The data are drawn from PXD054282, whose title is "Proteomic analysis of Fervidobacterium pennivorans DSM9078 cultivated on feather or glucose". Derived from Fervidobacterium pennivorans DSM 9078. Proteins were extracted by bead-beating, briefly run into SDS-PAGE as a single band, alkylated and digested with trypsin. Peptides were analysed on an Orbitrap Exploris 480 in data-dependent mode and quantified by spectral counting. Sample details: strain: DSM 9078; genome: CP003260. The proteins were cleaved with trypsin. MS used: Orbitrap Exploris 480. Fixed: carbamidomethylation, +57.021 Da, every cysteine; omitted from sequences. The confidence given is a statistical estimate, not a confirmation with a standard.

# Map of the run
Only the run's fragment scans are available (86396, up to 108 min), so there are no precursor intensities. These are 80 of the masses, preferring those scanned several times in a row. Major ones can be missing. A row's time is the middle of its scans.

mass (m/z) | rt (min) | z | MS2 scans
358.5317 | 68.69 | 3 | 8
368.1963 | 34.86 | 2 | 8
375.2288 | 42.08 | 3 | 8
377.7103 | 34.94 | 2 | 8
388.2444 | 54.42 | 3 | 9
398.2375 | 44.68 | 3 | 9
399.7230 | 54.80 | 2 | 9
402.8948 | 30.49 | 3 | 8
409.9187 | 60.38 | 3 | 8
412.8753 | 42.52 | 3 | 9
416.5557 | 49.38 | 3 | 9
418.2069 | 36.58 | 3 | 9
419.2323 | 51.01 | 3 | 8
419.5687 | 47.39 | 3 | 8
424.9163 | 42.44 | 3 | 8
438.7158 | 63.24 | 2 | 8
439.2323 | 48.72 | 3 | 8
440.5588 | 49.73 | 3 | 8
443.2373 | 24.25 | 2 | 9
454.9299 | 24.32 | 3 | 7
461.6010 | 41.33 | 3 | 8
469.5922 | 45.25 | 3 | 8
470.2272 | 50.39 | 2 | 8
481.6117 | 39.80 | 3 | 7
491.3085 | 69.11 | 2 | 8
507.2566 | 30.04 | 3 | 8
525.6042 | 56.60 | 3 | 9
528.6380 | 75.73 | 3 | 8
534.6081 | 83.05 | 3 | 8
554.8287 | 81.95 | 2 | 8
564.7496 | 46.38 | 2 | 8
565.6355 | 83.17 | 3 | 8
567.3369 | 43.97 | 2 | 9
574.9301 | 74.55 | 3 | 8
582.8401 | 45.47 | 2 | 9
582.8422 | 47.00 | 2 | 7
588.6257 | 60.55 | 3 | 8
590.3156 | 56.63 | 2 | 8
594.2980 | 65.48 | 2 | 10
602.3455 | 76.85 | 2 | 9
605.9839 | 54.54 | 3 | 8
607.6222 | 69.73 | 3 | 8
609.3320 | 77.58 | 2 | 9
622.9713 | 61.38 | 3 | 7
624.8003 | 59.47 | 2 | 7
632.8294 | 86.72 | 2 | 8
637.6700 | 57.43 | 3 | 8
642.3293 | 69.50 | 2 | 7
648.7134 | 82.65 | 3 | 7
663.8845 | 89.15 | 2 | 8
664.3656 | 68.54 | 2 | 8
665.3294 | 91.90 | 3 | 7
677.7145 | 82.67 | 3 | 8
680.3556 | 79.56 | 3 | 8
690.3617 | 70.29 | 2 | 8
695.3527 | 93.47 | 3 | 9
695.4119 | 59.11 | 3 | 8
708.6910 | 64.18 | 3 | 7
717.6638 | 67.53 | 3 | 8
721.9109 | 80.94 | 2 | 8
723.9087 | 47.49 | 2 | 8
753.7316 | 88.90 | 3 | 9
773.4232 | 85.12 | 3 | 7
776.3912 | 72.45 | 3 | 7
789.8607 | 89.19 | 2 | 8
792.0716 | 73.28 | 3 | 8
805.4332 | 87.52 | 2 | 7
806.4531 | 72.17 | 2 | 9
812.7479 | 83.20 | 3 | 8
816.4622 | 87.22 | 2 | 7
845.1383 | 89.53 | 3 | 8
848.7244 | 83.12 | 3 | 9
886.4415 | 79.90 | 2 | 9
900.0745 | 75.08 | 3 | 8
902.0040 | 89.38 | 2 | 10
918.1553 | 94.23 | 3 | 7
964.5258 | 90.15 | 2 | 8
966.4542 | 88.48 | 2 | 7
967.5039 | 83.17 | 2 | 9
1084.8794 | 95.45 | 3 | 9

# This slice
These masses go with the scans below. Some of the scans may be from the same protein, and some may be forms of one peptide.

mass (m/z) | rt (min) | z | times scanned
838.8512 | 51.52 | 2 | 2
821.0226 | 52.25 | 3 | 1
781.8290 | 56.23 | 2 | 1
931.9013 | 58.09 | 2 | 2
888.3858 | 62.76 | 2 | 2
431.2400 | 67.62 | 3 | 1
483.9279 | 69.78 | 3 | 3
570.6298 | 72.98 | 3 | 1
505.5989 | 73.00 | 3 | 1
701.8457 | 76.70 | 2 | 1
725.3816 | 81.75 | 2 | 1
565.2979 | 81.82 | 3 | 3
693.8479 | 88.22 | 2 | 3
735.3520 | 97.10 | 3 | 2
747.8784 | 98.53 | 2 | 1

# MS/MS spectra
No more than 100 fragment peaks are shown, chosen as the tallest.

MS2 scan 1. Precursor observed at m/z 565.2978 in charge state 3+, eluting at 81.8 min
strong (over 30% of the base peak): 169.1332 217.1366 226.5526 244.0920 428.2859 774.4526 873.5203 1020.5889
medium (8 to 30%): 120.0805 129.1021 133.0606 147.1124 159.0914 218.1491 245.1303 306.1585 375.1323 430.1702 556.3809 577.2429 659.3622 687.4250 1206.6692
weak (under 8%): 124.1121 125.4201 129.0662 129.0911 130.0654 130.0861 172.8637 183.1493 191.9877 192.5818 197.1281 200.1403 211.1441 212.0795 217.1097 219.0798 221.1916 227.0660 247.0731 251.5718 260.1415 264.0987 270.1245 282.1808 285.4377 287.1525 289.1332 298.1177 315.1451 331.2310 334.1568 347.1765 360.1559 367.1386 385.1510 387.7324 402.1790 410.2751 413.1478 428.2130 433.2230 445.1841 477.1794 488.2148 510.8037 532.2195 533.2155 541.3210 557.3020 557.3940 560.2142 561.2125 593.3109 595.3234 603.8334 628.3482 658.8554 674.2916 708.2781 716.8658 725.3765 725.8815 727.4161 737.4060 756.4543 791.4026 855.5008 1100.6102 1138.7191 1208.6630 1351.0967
ID: LMDQWFVSMKPLAK (0.99)
From: Valine--tRNA ligase (valS, H9UBI1)
Labelled peaks: 120.0805 imm. F, 129.1021 y1-H2O, 130.0861 y1-NH3, 147.1124 y1, 159.0914 imm. W, 183.1493 int. PL-CO, 200.1403 y2-H2O, 211.1441 int. PL, 217.1366 a2, 218.1491 y2, 219.0798 int. SM, 244.0920 int. DQ, 245.1303 b2, 247.0731 int. MD, 260.1415 int. MK, 282.1808 int. PLA, 306.1585 int. WF-CO, 315.1451 int. QW, 331.2310 y3, 334.1568 int. WF, 347.1765 int. SMK, 360.1559 b3, 375.1323 int. MDQ, 387.7324 y7^2, 410.2751 y4-H2O, 428.2859 y4, 430.1702 int. DQW, 433.2230 int. WFV, 488.2148 b4, 510.8037 y9^2, 556.3809 y5, 561.2125 int. MDQW, 577.2429 int. DQWF, 595.3234 y10-NH3^2, 603.8334 y10^2, 658.8554 y11-H2O^2, 659.3622 y11-NH3^2, 674.2916 b5, 687.4250 y6, 716.8658 y12-NH3^2, 725.3765 y12^2, 756.4543 y7-H2O, 774.4526 y7, 855.5008 y8-H2O, 873.5203 y8, 1020.5889 y9, 1206.6692 y10

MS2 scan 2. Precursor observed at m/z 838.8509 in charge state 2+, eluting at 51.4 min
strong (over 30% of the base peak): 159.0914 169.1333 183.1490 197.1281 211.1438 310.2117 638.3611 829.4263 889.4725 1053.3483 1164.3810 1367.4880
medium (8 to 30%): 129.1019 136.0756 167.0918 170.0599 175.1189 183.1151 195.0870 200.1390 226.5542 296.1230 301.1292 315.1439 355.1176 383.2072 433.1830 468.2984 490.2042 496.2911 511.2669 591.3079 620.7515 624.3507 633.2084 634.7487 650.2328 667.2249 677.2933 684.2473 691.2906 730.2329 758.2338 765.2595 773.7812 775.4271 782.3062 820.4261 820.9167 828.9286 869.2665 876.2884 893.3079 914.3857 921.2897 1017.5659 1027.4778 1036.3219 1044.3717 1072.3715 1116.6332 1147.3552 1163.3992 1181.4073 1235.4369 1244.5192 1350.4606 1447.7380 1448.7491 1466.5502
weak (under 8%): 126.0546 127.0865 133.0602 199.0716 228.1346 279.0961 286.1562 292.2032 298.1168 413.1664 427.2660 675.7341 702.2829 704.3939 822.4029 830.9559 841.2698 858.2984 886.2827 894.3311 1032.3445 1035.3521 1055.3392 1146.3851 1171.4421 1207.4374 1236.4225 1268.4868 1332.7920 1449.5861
ID: IPVWQCQDCGHYN (0.99)
From: Valine--tRNA ligase (valS, H9UBI1)
Labelled peaks: 133.0602 y1, 136.0756 imm. Y, 159.0914 imm. W, 167.0918 int. GH-CO, 169.1333 int. PV-CO, 183.1490 a2, 195.0870 int. GH, 197.1281 int. PV, 211.1438 b2, 279.0961 y2-NH3, 286.1562 int. VW, 292.2032 b3-H2O, 296.1230 y2, 301.1292 int. HY, 310.2117 b3, 315.1439 int. WQ, 355.1176 int. CGH, 383.2072 int. PVW, 433.1830 y3, 468.2984 a4, 490.2042 y4, 496.2911 b4, 511.2669 int. PVWQ, 624.3507 b5, 633.2084 y5-NH3, 650.2328 y5, 675.7341 y10-NH3^2, 684.2473 y10^2, 691.2906 b11^2, 765.2595 y6, 782.3062 y12^2, 876.2884 y7-NH3, 1036.3219 y8-NH3, 1053.3483 y8, 1163.3992 y9-H2O, 1164.3810 y9-NH3, 1181.4073 y9, 1244.5192 b10, 1350.4606 y10-NH3, 1367.4880 y10, 1466.5502 y11

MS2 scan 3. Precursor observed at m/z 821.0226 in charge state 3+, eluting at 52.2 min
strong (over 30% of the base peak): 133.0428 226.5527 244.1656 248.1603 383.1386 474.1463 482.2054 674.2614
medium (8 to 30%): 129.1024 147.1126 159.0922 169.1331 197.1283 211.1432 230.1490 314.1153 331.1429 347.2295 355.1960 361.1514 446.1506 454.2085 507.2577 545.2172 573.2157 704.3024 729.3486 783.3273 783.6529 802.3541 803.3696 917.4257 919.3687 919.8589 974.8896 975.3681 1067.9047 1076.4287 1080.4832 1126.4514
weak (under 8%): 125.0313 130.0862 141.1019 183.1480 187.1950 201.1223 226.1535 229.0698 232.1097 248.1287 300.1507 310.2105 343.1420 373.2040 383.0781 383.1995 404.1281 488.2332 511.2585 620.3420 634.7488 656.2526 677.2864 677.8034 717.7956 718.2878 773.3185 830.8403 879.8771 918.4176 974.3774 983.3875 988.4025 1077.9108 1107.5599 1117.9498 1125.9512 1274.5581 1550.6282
Relative to scan 2, this peptide measures about 784.36 Da heavier. Shared peaks include that scan's b2 and b3. Shifted by that mass, divided by the ion's charge: scan 2's y1 to 917.4257 (y8 here), y2 to 1080.4832 (y9 here), y4 to 1274.5581 (y11 here), y10^2 to 1076.4287 (y17^2 here).
ID: IPVWQCQDCGHYNVSEDEPK (0.99)
From: Valine--tRNA ligase (valS, H9UBI1)
Labelled peaks: 129.1024 y1-H2O, 130.0862 y1-NH3, 133.0428 imm. C(cam), 147.1126 y1, 159.0922 imm. W, 183.1480 a2, 211.1432 b2, 226.1535 y2-H2O, 244.1656 y2, 310.2105 b3, 355.1960 y3-H2O, 373.2040 y3, 488.2332 y4, 704.3024 y6, 717.7956 y12^2, 783.3273 y19^3, 803.3696 y7, 830.8403 y14-NH3^2, 917.4257 y8, 919.3687 y15^2, 974.3774 y16-H2O^2, 974.8896 y16-NH3^2, 983.3875 y16^2, 1067.9047 y17-NH3^2, 1076.4287 y17^2, 1080.4832 y9, 1125.9512 y18^2, 1126.4514 y18^2+i, 1274.5581 y11

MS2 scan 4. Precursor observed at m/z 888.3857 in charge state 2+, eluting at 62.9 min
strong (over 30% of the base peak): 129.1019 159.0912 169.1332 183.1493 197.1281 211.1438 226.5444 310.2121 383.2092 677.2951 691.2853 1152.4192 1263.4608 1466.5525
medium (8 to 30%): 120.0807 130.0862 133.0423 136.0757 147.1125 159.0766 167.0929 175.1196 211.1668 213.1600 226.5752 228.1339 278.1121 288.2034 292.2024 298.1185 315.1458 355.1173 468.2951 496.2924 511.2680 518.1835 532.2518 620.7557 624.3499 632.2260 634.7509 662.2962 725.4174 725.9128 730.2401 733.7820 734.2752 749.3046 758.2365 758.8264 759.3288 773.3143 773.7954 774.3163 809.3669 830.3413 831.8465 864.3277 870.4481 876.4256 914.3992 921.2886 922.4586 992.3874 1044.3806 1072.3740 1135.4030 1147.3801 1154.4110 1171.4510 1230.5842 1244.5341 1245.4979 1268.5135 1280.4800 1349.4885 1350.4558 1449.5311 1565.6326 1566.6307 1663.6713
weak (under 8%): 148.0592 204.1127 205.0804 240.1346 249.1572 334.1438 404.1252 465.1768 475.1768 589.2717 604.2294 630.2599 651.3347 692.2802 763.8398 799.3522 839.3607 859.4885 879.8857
Compared with scan 2, the neutral mass is about 99.07 Da heavier. The peaks in common include scan 2's b2, b3, b4, b5 and b11^2. Moved by the same mass: that scan's y3 to 532.2518 (y4 here), y4 to 589.2717 (y5 here), y5 to 749.3046 (y6 here), y6 to 864.3277 (y7 here), y8 to 1152.4192 (y9 here).
ID: IPVWQCQDCGHYNV (0.99)
From: Valine--tRNA ligase (valS, H9UBI1)
Labelled peaks: 133.0423 imm. C(cam), 136.0757 imm. Y, 159.0912 imm. W, 183.1493 a2, 211.1438 b2, 292.2024 b3-H2O, 310.2121 b3, 355.1173 int. CGH, 383.2092 int. PVW, 404.1252 int. CQD, 468.2951 a4, 475.1768 int. WQC, 496.2924 b4, 511.2680 int. PVWQ, 518.1835 int. CGHY, 532.2518 y4, 589.2717 y5, 624.3499 b5, 632.2260 y10-NH3^2, 691.2853 b11^2, 733.7820 y11^2, 749.3046 y6, 774.3163 y12-H2O^2, 799.3522 int. PVWQCQ, 831.8465 y13^2, 864.3277 y7, 992.3874 y8, 1135.4030 y9-NH3, 1152.4192 y9, 1263.4608 y10-NH3, 1280.4800 y10, 1449.5311 y11-NH3, 1466.5525 y11, 1565.6326 y12, 1566.6307 y12+i

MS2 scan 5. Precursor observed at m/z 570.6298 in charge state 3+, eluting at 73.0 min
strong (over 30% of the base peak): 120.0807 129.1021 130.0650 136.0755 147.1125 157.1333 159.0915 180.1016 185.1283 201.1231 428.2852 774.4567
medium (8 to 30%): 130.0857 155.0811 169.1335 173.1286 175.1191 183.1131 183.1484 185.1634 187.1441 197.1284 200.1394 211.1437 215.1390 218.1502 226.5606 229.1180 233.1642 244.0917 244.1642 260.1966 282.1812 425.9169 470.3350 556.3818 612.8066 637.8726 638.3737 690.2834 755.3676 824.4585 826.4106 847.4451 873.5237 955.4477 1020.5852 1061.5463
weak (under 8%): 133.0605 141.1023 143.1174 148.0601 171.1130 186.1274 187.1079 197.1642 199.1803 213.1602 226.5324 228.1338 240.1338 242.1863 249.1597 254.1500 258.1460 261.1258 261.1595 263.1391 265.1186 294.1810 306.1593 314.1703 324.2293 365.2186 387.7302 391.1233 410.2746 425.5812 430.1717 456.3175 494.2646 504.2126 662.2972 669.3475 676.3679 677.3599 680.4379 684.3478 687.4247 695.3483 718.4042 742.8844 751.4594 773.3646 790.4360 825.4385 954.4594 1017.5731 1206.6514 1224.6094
Compared with scan 1, the neutral mass is about 16.00 Da heavier. Recurring here: that scan's y4, y5, y6, y7, y7^2, y8, y9 and y10. Shifted by that mass: scan 1's b2 to 261.1258, b4 to 504.2126, b5 to 690.2834.
ID: LM[Oxidation]DQWFVSMKPLAK (0.99)
From: Valine--tRNA ligase (valS, H9UBI1)
Labelled peaks: 120.0807 imm. F, 129.1021 y1-H2O, 130.0857 y1-NH3, 147.1125 y1, 159.0915 imm. W, 197.1284 b2-CH4SO, 200.1394 y2-H2O, 201.1231 y2-NH3, 218.1502 y2, 261.1258 b2, 282.1812 int. PLA, 387.7302 y7^2, 410.2746 y4-H2O, 428.2852 y4, 430.1717 int. DQW, 504.2126 b4, 556.3818 y5, 662.2972 a5, 687.4247 y6, 690.2834 b5, 773.3646 b6-CH4SO, 774.4567 y7, 873.5237 y8, 1020.5852 y9, 1206.6514 y10

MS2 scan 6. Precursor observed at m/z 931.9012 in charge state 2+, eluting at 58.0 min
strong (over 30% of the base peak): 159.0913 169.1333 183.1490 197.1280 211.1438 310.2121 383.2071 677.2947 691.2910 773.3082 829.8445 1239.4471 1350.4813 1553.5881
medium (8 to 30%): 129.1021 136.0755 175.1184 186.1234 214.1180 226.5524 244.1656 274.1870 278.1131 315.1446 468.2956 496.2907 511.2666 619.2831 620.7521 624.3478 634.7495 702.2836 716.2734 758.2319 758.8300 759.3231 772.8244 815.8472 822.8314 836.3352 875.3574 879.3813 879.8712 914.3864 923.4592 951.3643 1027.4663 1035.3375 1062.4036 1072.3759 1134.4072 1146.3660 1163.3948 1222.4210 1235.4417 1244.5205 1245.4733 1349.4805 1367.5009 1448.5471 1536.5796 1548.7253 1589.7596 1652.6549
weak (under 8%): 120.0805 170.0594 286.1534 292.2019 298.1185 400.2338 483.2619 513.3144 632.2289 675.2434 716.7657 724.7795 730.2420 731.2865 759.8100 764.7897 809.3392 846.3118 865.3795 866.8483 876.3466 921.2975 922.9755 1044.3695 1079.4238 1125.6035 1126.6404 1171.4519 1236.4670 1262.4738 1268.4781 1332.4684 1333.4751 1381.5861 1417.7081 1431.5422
Relative to scan 4, this peptide measures about 87.03 Da heavier. Shared peaks include scan 4's b2, b3, b4, b5 and b11^2. Moved by the same mass: that scan's y4 to 619.2831 (y5 here), y6 to 836.3352 (y7 here), y7 to 951.3643 (y8 here), y8 to 1079.4238 (y9 here), y9 to 1239.4471 (y10 here).
ID: IPVWQCQDCGHYNVS (0.99)
From: Valine--tRNA ligase (valS, H9UBI1)
Labelled peaks: 136.0755 imm. Y, 159.0913 imm. W, 169.1333 int. PV-CO, 183.1490 a2, 186.1234 int. NV-CO, 197.1280 int. PV, 211.1438 b2, 214.1180 int. NV, 278.1131 int. YN, 286.1534 int. VW, 292.2019 b3-H2O, 310.2121 b3, 315.1446 int. WQ, 383.2071 int. PVW, 468.2956 a4, 496.2907 b4, 511.2666 int. PVWQ, 619.2831 y5, 624.3478 b5, 691.2910 b11^2, 772.8244 b12^2, 829.8445 b13^2, 836.3352 y7, 866.8483 y14-NH3^2, 875.3574 y14^2, 879.3813 b14^2, 951.3643 y8, 1027.4663 b8, 1079.4238 y9, 1222.4210 y10-NH3, 1239.4471 y10, 1244.5205 b10, 1350.4813 y11-NH3, 1367.5009 y11, 1381.5861 b11, 1553.5881 y12, 1652.6549 y13

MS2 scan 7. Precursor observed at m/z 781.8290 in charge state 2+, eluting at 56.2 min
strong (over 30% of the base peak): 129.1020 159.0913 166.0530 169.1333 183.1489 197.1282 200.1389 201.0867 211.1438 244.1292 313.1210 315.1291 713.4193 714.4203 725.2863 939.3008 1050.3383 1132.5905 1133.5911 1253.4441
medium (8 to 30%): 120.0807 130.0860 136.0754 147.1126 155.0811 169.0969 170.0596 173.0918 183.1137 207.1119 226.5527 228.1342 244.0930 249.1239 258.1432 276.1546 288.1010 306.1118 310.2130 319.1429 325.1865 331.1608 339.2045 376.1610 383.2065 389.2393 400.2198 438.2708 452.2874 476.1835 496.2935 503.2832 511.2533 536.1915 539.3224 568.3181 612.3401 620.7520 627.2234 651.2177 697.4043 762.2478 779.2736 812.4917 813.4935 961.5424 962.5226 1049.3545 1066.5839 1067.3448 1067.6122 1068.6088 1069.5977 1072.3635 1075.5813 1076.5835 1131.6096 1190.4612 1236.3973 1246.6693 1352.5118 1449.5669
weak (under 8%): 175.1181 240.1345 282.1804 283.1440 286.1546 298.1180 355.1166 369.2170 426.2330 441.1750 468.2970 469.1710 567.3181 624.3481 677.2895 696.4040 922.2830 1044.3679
Relative to scan 2, the neutral mass is about 114.04 Da lighter. Recurring here: scan 2's b2, b3, b4 and b5. Moved by the same mass: scan 2's y3 to 319.1429 (y2 here), y4 to 376.1610 (y3 here), y5 to 536.1915 (y4 here), y6 to 651.2177 (y5 here), y8 to 939.3008 (y7 here).
ID: IPVWQCQDCGHY (0.99)
From: Valine--tRNA ligase (valS, H9UBI1)
Labelled peaks: 136.0754 imm. Y, 159.0913 imm. W, 183.1489 a2, 211.1438 b2, 310.2130 b3, 319.1429 y2, 355.1166 int. CGH, 376.1610 y3, 383.2065 int. PVW, 468.2970 a4, 496.2935 b4, 536.1915 y4, 624.3481 b5, 627.2234 y9^2, 651.2177 y5, 725.2863 y11^2, 762.2478 y6-NH3, 779.2736 y6, 922.2830 y7-NH3, 939.3008 y7, 1049.3545 y8-H2O, 1050.3383 y8-NH3, 1253.4441 y9, 1352.5118 y10, 1449.5669 y11

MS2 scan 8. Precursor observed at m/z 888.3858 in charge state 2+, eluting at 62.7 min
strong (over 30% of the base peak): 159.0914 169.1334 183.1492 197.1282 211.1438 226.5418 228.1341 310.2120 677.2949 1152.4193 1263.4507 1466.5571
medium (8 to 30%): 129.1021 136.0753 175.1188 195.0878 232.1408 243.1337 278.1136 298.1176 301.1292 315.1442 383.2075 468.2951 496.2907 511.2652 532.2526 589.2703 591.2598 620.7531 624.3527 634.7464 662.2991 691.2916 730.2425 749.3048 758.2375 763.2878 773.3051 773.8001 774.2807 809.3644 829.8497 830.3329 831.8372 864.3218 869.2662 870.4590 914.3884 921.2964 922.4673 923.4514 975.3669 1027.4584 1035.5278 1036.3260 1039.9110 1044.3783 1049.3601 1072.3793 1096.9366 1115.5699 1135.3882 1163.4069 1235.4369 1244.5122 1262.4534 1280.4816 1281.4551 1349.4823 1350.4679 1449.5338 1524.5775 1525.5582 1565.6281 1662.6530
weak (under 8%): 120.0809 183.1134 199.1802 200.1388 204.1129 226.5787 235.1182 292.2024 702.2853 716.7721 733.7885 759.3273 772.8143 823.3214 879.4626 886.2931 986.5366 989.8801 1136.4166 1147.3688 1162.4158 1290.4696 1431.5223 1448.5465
Same precursor as scan 4 and at about the same time. The peaks in common include that scan's y6, y7, y9, y10, y11, y11^2, y12 and y13^2.
ID: IPVWQCQDCGHYNV (0.99)
From: Valine--tRNA ligase (valS, H9UBI1)
Labelled peaks: 136.0753 imm. Y, 159.0914 imm. W, 169.1334 int. PV-CO, 183.1492 a2, 195.0878 int. GH, 197.1282 int. PV, 211.1438 b2, 278.1136 int. YN, 292.2024 b3-H2O, 301.1292 int. HY, 310.2120 b3, 315.1442 int. WQ, 383.2075 int. PVW, 468.2951 a4, 496.2907 b4, 511.2652 int. PVWQ, 532.2526 y4, 589.2703 y5, 624.3527 b5, 691.2916 b11^2, 733.7885 y11^2, 749.3048 y6, 772.8143 b12^2, 823.3214 y13-NH3^2, 829.8497 b13^2, 831.8372 y13^2, 864.3218 y7, 975.3669 y8-NH3, 1027.4584 b8, 1135.3882 y9-NH3, 1152.4193 y9, 1244.5122 b10, 1262.4534 y10-H2O, 1263.4507 y10-NH3, 1280.4816 y10, 1448.5465 y11-H2O, 1449.5338 y11-NH3, 1466.5571 y11, 1565.6281 y12, 1662.6530 y13

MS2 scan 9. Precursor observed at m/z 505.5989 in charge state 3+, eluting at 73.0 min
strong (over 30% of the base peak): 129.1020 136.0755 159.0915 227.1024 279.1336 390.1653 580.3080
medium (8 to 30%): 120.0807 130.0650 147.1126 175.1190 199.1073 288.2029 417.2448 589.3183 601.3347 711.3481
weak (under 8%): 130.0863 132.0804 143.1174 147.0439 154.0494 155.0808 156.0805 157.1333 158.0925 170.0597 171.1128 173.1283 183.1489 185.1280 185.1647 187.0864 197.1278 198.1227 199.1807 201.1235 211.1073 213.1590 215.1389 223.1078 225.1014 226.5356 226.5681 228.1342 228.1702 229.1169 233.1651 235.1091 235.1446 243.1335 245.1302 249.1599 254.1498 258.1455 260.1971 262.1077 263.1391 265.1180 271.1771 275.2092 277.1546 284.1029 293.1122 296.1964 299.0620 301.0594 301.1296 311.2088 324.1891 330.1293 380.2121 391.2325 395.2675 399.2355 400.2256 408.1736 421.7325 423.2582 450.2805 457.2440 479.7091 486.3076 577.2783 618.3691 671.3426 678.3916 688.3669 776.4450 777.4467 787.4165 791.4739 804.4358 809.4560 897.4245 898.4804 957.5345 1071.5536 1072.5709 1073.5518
ID: KVYLNWMYEIR (0.99)
From: Valine--tRNA ligase (valS, H9UBI1)
Labelled peaks: 136.0755 imm. Y, 158.0925 y1-NH3, 159.0915 imm. W, 175.1190 y1, 228.1702 b2, 271.1771 y2-NH3, 288.2029 y2, 391.2325 b3, 399.2355 y3-H2O, 417.2448 y3, 486.3076 b4-H2O, 577.2783 int. YLNW, 580.3080 y4, 601.3347 b5-NH3, 711.3481 y5, 776.4450 a6, 787.4165 b6-NH3, 804.4358 b6, 897.4245 y6

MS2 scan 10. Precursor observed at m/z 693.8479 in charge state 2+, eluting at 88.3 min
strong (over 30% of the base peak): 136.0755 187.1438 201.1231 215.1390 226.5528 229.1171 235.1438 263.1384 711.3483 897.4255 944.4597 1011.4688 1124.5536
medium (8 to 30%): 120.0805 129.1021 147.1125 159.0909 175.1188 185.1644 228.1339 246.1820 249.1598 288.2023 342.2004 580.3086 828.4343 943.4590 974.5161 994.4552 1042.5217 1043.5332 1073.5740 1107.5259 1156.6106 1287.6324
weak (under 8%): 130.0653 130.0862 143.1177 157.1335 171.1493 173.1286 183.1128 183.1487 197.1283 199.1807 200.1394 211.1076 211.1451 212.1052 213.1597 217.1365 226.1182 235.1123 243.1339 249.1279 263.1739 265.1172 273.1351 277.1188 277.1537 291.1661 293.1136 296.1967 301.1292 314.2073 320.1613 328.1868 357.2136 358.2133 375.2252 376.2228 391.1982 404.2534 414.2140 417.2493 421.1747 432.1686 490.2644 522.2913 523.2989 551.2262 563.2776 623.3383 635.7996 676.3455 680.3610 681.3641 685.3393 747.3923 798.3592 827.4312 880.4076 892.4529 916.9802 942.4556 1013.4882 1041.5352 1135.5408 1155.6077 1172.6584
Against scan 9, this peptide measures about 128.09 Da lighter. Recurring here: that scan's y1, y2, y3, y4, y5 and y6. Moved by the same mass: scan 9's b3 to 263.1384 (b2 here), b6 to 676.3455 (b5 here).
ID: VYLNWMYEIR (0.99)
From: Valine--tRNA ligase (valS, H9UBI1)
Labelled peaks: 136.0755 imm. Y, 159.0909 imm. W, 175.1188 y1, 200.1394 int. LN-CO, 228.1339 int. LN, 235.1438 a2, 243.1339 int. EI, 249.1598 int. YL-CO, 263.1384 b2, 265.1172 int. YE-CO, 273.1351 int. NW-CO, 277.1537 int. YL, 288.2023 y2, 293.1136 int. YE, 301.1292 int. NW, 358.2133 b3-H2O, 376.2228 b3, 391.1982 int. YLN, 414.2140 int. LNW, 417.2493 y3, 432.1686 int. NWM, 490.2644 b4, 563.2776 y4-NH3, 580.3086 y4, 635.7996 y9-NH3^2, 676.3455 b5, 685.3393 p-NH3^2, 711.3483 y5, 880.4076 y6-NH3, 897.4255 y6, 1011.4688 y7, 1107.5259 y8-NH3, 1124.5536 y8
Probable second peptide in the scan: TIVVNLEDVISGK, 2+, precursor 693.90. Ions: 147.1125 y1, 215.1390 b2, 291.1661 y3, 314.2073 b3, 747.3923 y7, 974.5161 y9

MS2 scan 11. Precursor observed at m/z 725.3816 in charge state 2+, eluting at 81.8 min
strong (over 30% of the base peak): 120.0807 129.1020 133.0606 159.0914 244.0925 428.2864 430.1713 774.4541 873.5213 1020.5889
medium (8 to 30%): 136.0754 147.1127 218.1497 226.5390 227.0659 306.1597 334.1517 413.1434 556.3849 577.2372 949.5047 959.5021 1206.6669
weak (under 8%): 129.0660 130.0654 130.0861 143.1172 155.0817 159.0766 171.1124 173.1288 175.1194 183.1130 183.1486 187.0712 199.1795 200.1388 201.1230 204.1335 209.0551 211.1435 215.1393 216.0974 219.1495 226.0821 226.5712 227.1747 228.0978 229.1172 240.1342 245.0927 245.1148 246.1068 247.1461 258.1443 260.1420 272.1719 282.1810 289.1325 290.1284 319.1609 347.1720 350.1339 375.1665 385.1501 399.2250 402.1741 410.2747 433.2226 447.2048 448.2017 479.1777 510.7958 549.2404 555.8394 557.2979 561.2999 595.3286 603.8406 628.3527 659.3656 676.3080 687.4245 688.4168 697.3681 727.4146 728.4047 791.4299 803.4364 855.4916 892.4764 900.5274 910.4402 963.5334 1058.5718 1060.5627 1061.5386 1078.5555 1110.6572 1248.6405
Against scan 1, the neutral mass is about 244.12 Da lighter. The peaks in common include that scan's y5, y6, y7, y8, y9, y9^2, y10 and y10^2. Shifted by that mass: scan 1's b4 to 244.0925 (b2 here), b5 to 430.1713 (b3 here).
ID: DQWFVSMKPLAK (0.99)
From: Valine--tRNA ligase (valS, H9UBI1)
Labelled peaks: 120.0807 imm. F, 129.1020 y1-H2O, 130.0861 y1-NH3, 147.1127 y1, 159.0914 imm. W, 183.1486 int. PL-CO, 200.1388 y2-H2O, 201.1230 y2-NH3, 211.1435 int. PL, 216.0974 a2, 218.1497 y2, 219.1495 int. FV-CO, 226.0821 b2-H2O, 227.0659 b2-NH3, 244.0925 b2, 247.1461 int. FV, 260.1420 int. MK, 282.1810 int. PLA, 306.1597 int. WF-CO, 334.1517 int. WF, 347.1720 int. SMK, 402.1741 a3, 410.2747 y4-H2O, 413.1434 b3-NH3, 428.2864 y4, 430.1713 b3, 433.2226 int. WFV, 510.7958 y9^2, 556.3849 y5, 577.2372 b4, 595.3286 y10-NH3^2, 603.8406 y10^2, 676.3080 b5, 687.4245 y6, 774.4541 y7, 873.5213 y8, 1020.5889 y9, 1206.6669 y10

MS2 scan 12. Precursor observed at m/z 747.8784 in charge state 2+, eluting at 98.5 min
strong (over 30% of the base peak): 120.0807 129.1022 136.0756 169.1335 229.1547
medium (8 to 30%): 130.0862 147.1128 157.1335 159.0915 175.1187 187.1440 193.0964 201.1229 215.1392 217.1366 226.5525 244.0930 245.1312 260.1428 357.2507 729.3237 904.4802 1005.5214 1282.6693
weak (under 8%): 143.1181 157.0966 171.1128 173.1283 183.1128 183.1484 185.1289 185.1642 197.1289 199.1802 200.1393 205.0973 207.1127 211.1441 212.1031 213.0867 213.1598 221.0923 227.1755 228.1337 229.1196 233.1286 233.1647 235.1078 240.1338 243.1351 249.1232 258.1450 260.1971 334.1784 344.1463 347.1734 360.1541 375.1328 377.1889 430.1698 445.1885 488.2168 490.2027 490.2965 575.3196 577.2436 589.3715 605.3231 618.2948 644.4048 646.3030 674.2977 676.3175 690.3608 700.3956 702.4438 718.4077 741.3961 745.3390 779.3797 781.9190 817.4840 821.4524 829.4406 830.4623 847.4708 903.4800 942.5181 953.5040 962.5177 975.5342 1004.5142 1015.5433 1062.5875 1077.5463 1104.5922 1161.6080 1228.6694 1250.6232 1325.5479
Compared with scan 1, this peptide measures about 199.13 Da lighter. Shared peaks include scan 1's b2, b3, b4 and b5. Shifted by that mass: scan 1's y4 to 229.1547 (y2 here), y5 to 357.2507 (y3 here), y7 to 575.3196 (y5 here), y9 to 821.4524 (y7 here).
ID: LMDQWFVSMKPL (0.75); or anything else (0.25)
From: Valine--tRNA ligase (valS, H9UBI1), if the peptide is right
Labelled peaks: 120.0807 imm. F, 159.0915 imm. W, 211.1441 y2-H2O, 217.1366 a2, 229.1547 y2, 245.1312 b2, 334.1784 int. FVS, 347.1734 int. SMK, 357.2507 y3, 360.1541 b3, 375.1328 int. MDQ, 430.1698 int. DQW, 488.2168 b4, 575.3196 y5, 577.2436 int. DQWF, 646.3030 a5, 674.2977 b5, 821.4524 y7, 1250.6232 y10

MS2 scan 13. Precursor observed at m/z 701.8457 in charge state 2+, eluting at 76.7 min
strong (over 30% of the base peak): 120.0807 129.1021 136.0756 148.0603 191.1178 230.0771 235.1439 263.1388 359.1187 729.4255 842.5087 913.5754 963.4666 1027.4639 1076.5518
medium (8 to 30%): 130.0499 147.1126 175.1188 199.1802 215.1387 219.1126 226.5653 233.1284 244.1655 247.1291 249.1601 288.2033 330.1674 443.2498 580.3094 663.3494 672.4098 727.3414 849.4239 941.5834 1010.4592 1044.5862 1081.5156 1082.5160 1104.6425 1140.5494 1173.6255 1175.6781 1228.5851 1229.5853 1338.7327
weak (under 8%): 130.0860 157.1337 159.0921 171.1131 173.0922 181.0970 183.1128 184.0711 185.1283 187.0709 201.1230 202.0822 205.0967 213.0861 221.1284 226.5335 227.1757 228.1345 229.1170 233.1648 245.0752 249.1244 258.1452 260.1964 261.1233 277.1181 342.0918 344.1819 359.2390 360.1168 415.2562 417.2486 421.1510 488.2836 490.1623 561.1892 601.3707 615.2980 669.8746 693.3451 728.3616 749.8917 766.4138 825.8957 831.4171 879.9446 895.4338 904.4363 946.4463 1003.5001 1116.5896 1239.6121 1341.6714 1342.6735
Relative to scan 10, this peptide measures about 16.00 Da heavier. Shared peaks include scan 10's b2, y1, y2, y3 and y4. Shifted by that mass: that scan's y5 to 727.3414, y7 to 1027.4639, y8 to 1140.5494.
ID: VYLNWM[Oxidation]YEIR (0.99)
From: Valine--tRNA ligase (valS, H9UBI1)
Labelled peaks: 136.0756 imm. Y, 159.0921 imm. W, 175.1188 y1, 235.1439 a2, 263.1388 b2, 288.2033 y2, 417.2486 y3, 580.3094 y4, 663.3494 y5-CH4SO, 727.3414 y5, 849.4239 y6-CH4SO, 963.4666 y7-CH4SO, 1027.4639 y7, 1076.5518 y8-CH4SO, 1140.5494 y8, 1239.6121 y9-CH4SO

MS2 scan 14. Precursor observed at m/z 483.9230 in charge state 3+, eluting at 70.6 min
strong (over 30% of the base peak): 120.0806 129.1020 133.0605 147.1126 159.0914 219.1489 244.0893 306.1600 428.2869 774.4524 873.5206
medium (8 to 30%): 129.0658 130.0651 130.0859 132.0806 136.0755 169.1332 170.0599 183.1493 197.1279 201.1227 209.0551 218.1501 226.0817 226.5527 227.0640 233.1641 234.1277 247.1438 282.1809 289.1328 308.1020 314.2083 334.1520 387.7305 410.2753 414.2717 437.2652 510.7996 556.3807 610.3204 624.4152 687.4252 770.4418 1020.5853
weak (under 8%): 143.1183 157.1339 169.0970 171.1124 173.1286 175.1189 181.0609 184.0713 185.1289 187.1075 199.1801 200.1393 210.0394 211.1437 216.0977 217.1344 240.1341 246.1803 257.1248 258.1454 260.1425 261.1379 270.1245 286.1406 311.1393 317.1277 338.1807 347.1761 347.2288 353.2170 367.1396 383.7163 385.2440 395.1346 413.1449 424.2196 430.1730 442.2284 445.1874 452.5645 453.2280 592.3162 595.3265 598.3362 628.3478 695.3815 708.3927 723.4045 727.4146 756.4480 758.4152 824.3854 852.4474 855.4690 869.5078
Same neutral mass as scan 11, in a different charge state, but 11 min earlier. Shared peaks include that scan's y2, y4, y5, y6, y7, y8, y9 and y9^2.
ID: DQWFVSMKPLAK (0.99)
From: Valine--tRNA ligase (valS, H9UBI1)
Labelled peaks: 120.0806 imm. F, 129.1020 y1-H2O, 130.0859 y1-NH3, 147.1126 y1, 157.1339 int. LA-CO, 159.0914 imm. W, 169.0970 int. VS-H2O, 183.1493 int. PL-CO, 185.1289 int. LA, 187.1075 int. VS, 200.1393 y2-H2O, 201.1227 y2-NH3, 211.1437 int. PL, 216.0977 a2, 218.1501 y2, 219.1489 int. FV-CO, 226.0817 b2-H2O, 227.0640 b2-NH3, 244.0893 b2, 247.1438 int. FV, 260.1425 int. MK, 282.1809 int. PLA, 306.1600 int. WF-CO, 314.2083 y3-NH3, 334.1520 int. WF, 347.1761 int. SMK, 387.7305 y7^2, 410.2753 y4-H2O, 413.1449 b3-NH3, 428.2869 y4, 430.1730 b3, 437.2652 y8^2, 510.7996 y9^2, 556.3807 y5, 595.3265 y10-NH3^2, 687.4252 y6, 756.4480 y7-H2O, 774.4524 y7, 873.5206 y8, 1020.5853 y9

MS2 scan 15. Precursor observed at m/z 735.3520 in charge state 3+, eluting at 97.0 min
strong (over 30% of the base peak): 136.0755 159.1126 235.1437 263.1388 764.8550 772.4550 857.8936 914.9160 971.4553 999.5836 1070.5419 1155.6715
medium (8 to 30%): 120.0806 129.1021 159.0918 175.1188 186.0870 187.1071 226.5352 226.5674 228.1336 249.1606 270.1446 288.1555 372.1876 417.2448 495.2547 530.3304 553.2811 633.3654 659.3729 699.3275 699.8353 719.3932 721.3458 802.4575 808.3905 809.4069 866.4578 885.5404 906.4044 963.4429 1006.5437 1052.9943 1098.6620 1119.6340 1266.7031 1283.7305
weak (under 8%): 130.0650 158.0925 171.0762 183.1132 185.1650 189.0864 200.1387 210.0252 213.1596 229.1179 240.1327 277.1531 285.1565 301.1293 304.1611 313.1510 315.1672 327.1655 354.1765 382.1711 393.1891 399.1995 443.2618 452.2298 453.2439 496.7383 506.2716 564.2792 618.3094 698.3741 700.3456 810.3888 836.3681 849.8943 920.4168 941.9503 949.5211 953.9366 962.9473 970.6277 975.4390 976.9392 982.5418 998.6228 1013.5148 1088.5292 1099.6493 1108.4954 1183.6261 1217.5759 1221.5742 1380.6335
ID: VYLNWMYEIRDWCISR (0.99)
From: Valine--tRNA ligase (valS, H9UBI1)
Labelled peaks: 136.0755 imm. Y, 158.0925 y1-NH3, 159.0918 imm. W, 175.1188 y1, 200.1387 int. LN-CO, 228.1336 int. LN, 235.1437 a2, 249.1606 int. YL-CO, 263.1388 b2, 277.1531 int. YL, 301.1293 int. NW, 496.7383 y7^2, 553.2811 y8^2, 699.3275 y10^2, 699.8353 y10^2+i, 721.3458 y5, 764.8550 y11^2, 836.3681 y6, 857.8936 y12^2, 906.4044 b13-H2O^2, 914.9160 y13^2, 962.9473 b14-H2O^2, 963.4429 b14-NH3^2, 971.4553 y14^2, 975.4390 y7-NH3, 1052.9943 y15^2, 1088.5292 y8-NH3, 1217.5759 y9-NH3, 1380.6335 y10-NH3
Probable second peptide in the scan: SVQGVNIIELLER, 2+, precursor 735.42. Ions: 187.1071 b2, 304.1611 y2, 315.1672 b3, 372.1876 b4, 417.2448 y3, 530.3304 y4, 659.3729 y5, 772.4550 y6, 885.5404 y7, 999.5836 y8, 1155.6715 y10, 1283.7305 y11

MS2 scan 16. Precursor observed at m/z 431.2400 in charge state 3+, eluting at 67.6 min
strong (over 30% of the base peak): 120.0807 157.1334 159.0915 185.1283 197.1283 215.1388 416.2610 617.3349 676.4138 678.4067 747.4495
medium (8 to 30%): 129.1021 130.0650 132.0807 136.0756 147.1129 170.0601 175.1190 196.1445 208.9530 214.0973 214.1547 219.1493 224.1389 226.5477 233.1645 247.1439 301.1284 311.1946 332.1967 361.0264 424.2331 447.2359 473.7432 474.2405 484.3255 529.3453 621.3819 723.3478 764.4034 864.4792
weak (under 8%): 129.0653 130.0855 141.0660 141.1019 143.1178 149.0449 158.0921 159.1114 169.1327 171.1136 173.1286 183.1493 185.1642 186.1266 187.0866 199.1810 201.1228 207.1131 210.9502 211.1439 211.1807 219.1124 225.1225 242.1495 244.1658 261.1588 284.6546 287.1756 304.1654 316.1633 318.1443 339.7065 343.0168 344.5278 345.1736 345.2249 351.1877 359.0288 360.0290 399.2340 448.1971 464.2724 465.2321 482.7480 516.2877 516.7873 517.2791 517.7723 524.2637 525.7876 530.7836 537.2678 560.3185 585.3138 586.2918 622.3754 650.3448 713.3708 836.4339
ID: QLWWGHRIPV (0.99)
From: Valine--tRNA ligase (valS, H9UBI1)
Labelled peaks: 159.0915 imm. W, 197.1283 y2-H2O, 214.1547 a2, 215.1388 y2, 224.1389 b2-H2O, 225.1225 b2-NH3, 242.1495 b2, 311.1946 y5^2, 339.7065 y6^2, 351.1877 int. GHR, 424.2331 y7-NH3^2, 464.2724 int. GHRI, 473.7432 b7-H2O^2, 474.2405 b7-NH3^2, 482.7480 b7^2, 484.3255 y4, 525.7876 y8^2, 530.7836 b8-NH3^2, 537.2678 int. WGHR, 621.3819 y5, 678.4067 y6, 864.4792 y7

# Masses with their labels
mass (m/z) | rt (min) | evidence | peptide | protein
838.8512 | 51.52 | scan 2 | IPVWQCQDCGHYN | valS
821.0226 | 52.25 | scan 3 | IPVWQCQDCGHYNVSEDEPK | valS
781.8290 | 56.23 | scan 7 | IPVWQCQDCGHY | valS
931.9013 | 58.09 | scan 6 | IPVWQCQDCGHYNVS | valS
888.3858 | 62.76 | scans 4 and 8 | IPVWQCQDCGHYNV | valS
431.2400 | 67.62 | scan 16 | QLWWGHRIPV | valS
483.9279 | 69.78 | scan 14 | DQWFVSMKPLAK | valS
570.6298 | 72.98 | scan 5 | LM[Oxidation]DQWFVSMKPLAK | valS
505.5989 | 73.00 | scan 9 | KVYLNWMYEIR | valS
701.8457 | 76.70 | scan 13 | VYLNWM[Oxidation]YEIR | valS
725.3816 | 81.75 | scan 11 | DQWFVSMKPLAK | valS
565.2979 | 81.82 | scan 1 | LMDQWFVSMKPLAK | valS
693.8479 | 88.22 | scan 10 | VYLNWMYEIR | valS
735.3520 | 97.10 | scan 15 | VYLNWMYEIRDWCISR | valS
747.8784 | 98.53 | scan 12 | LMDQWFVSMKPL (uncertain) | valS, if the peptide is right

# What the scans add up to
- Scans 1, 2, 3, 4, 5, 6, 7, 8, 9, 10, 11, 13, 14, 15 and 16: 11 peptides of Valine--tRNA ligase (valS, H9UBI1). These scans cover residues 353-366 and 386-429 of its 867 residues. Scan 12 may belong here too.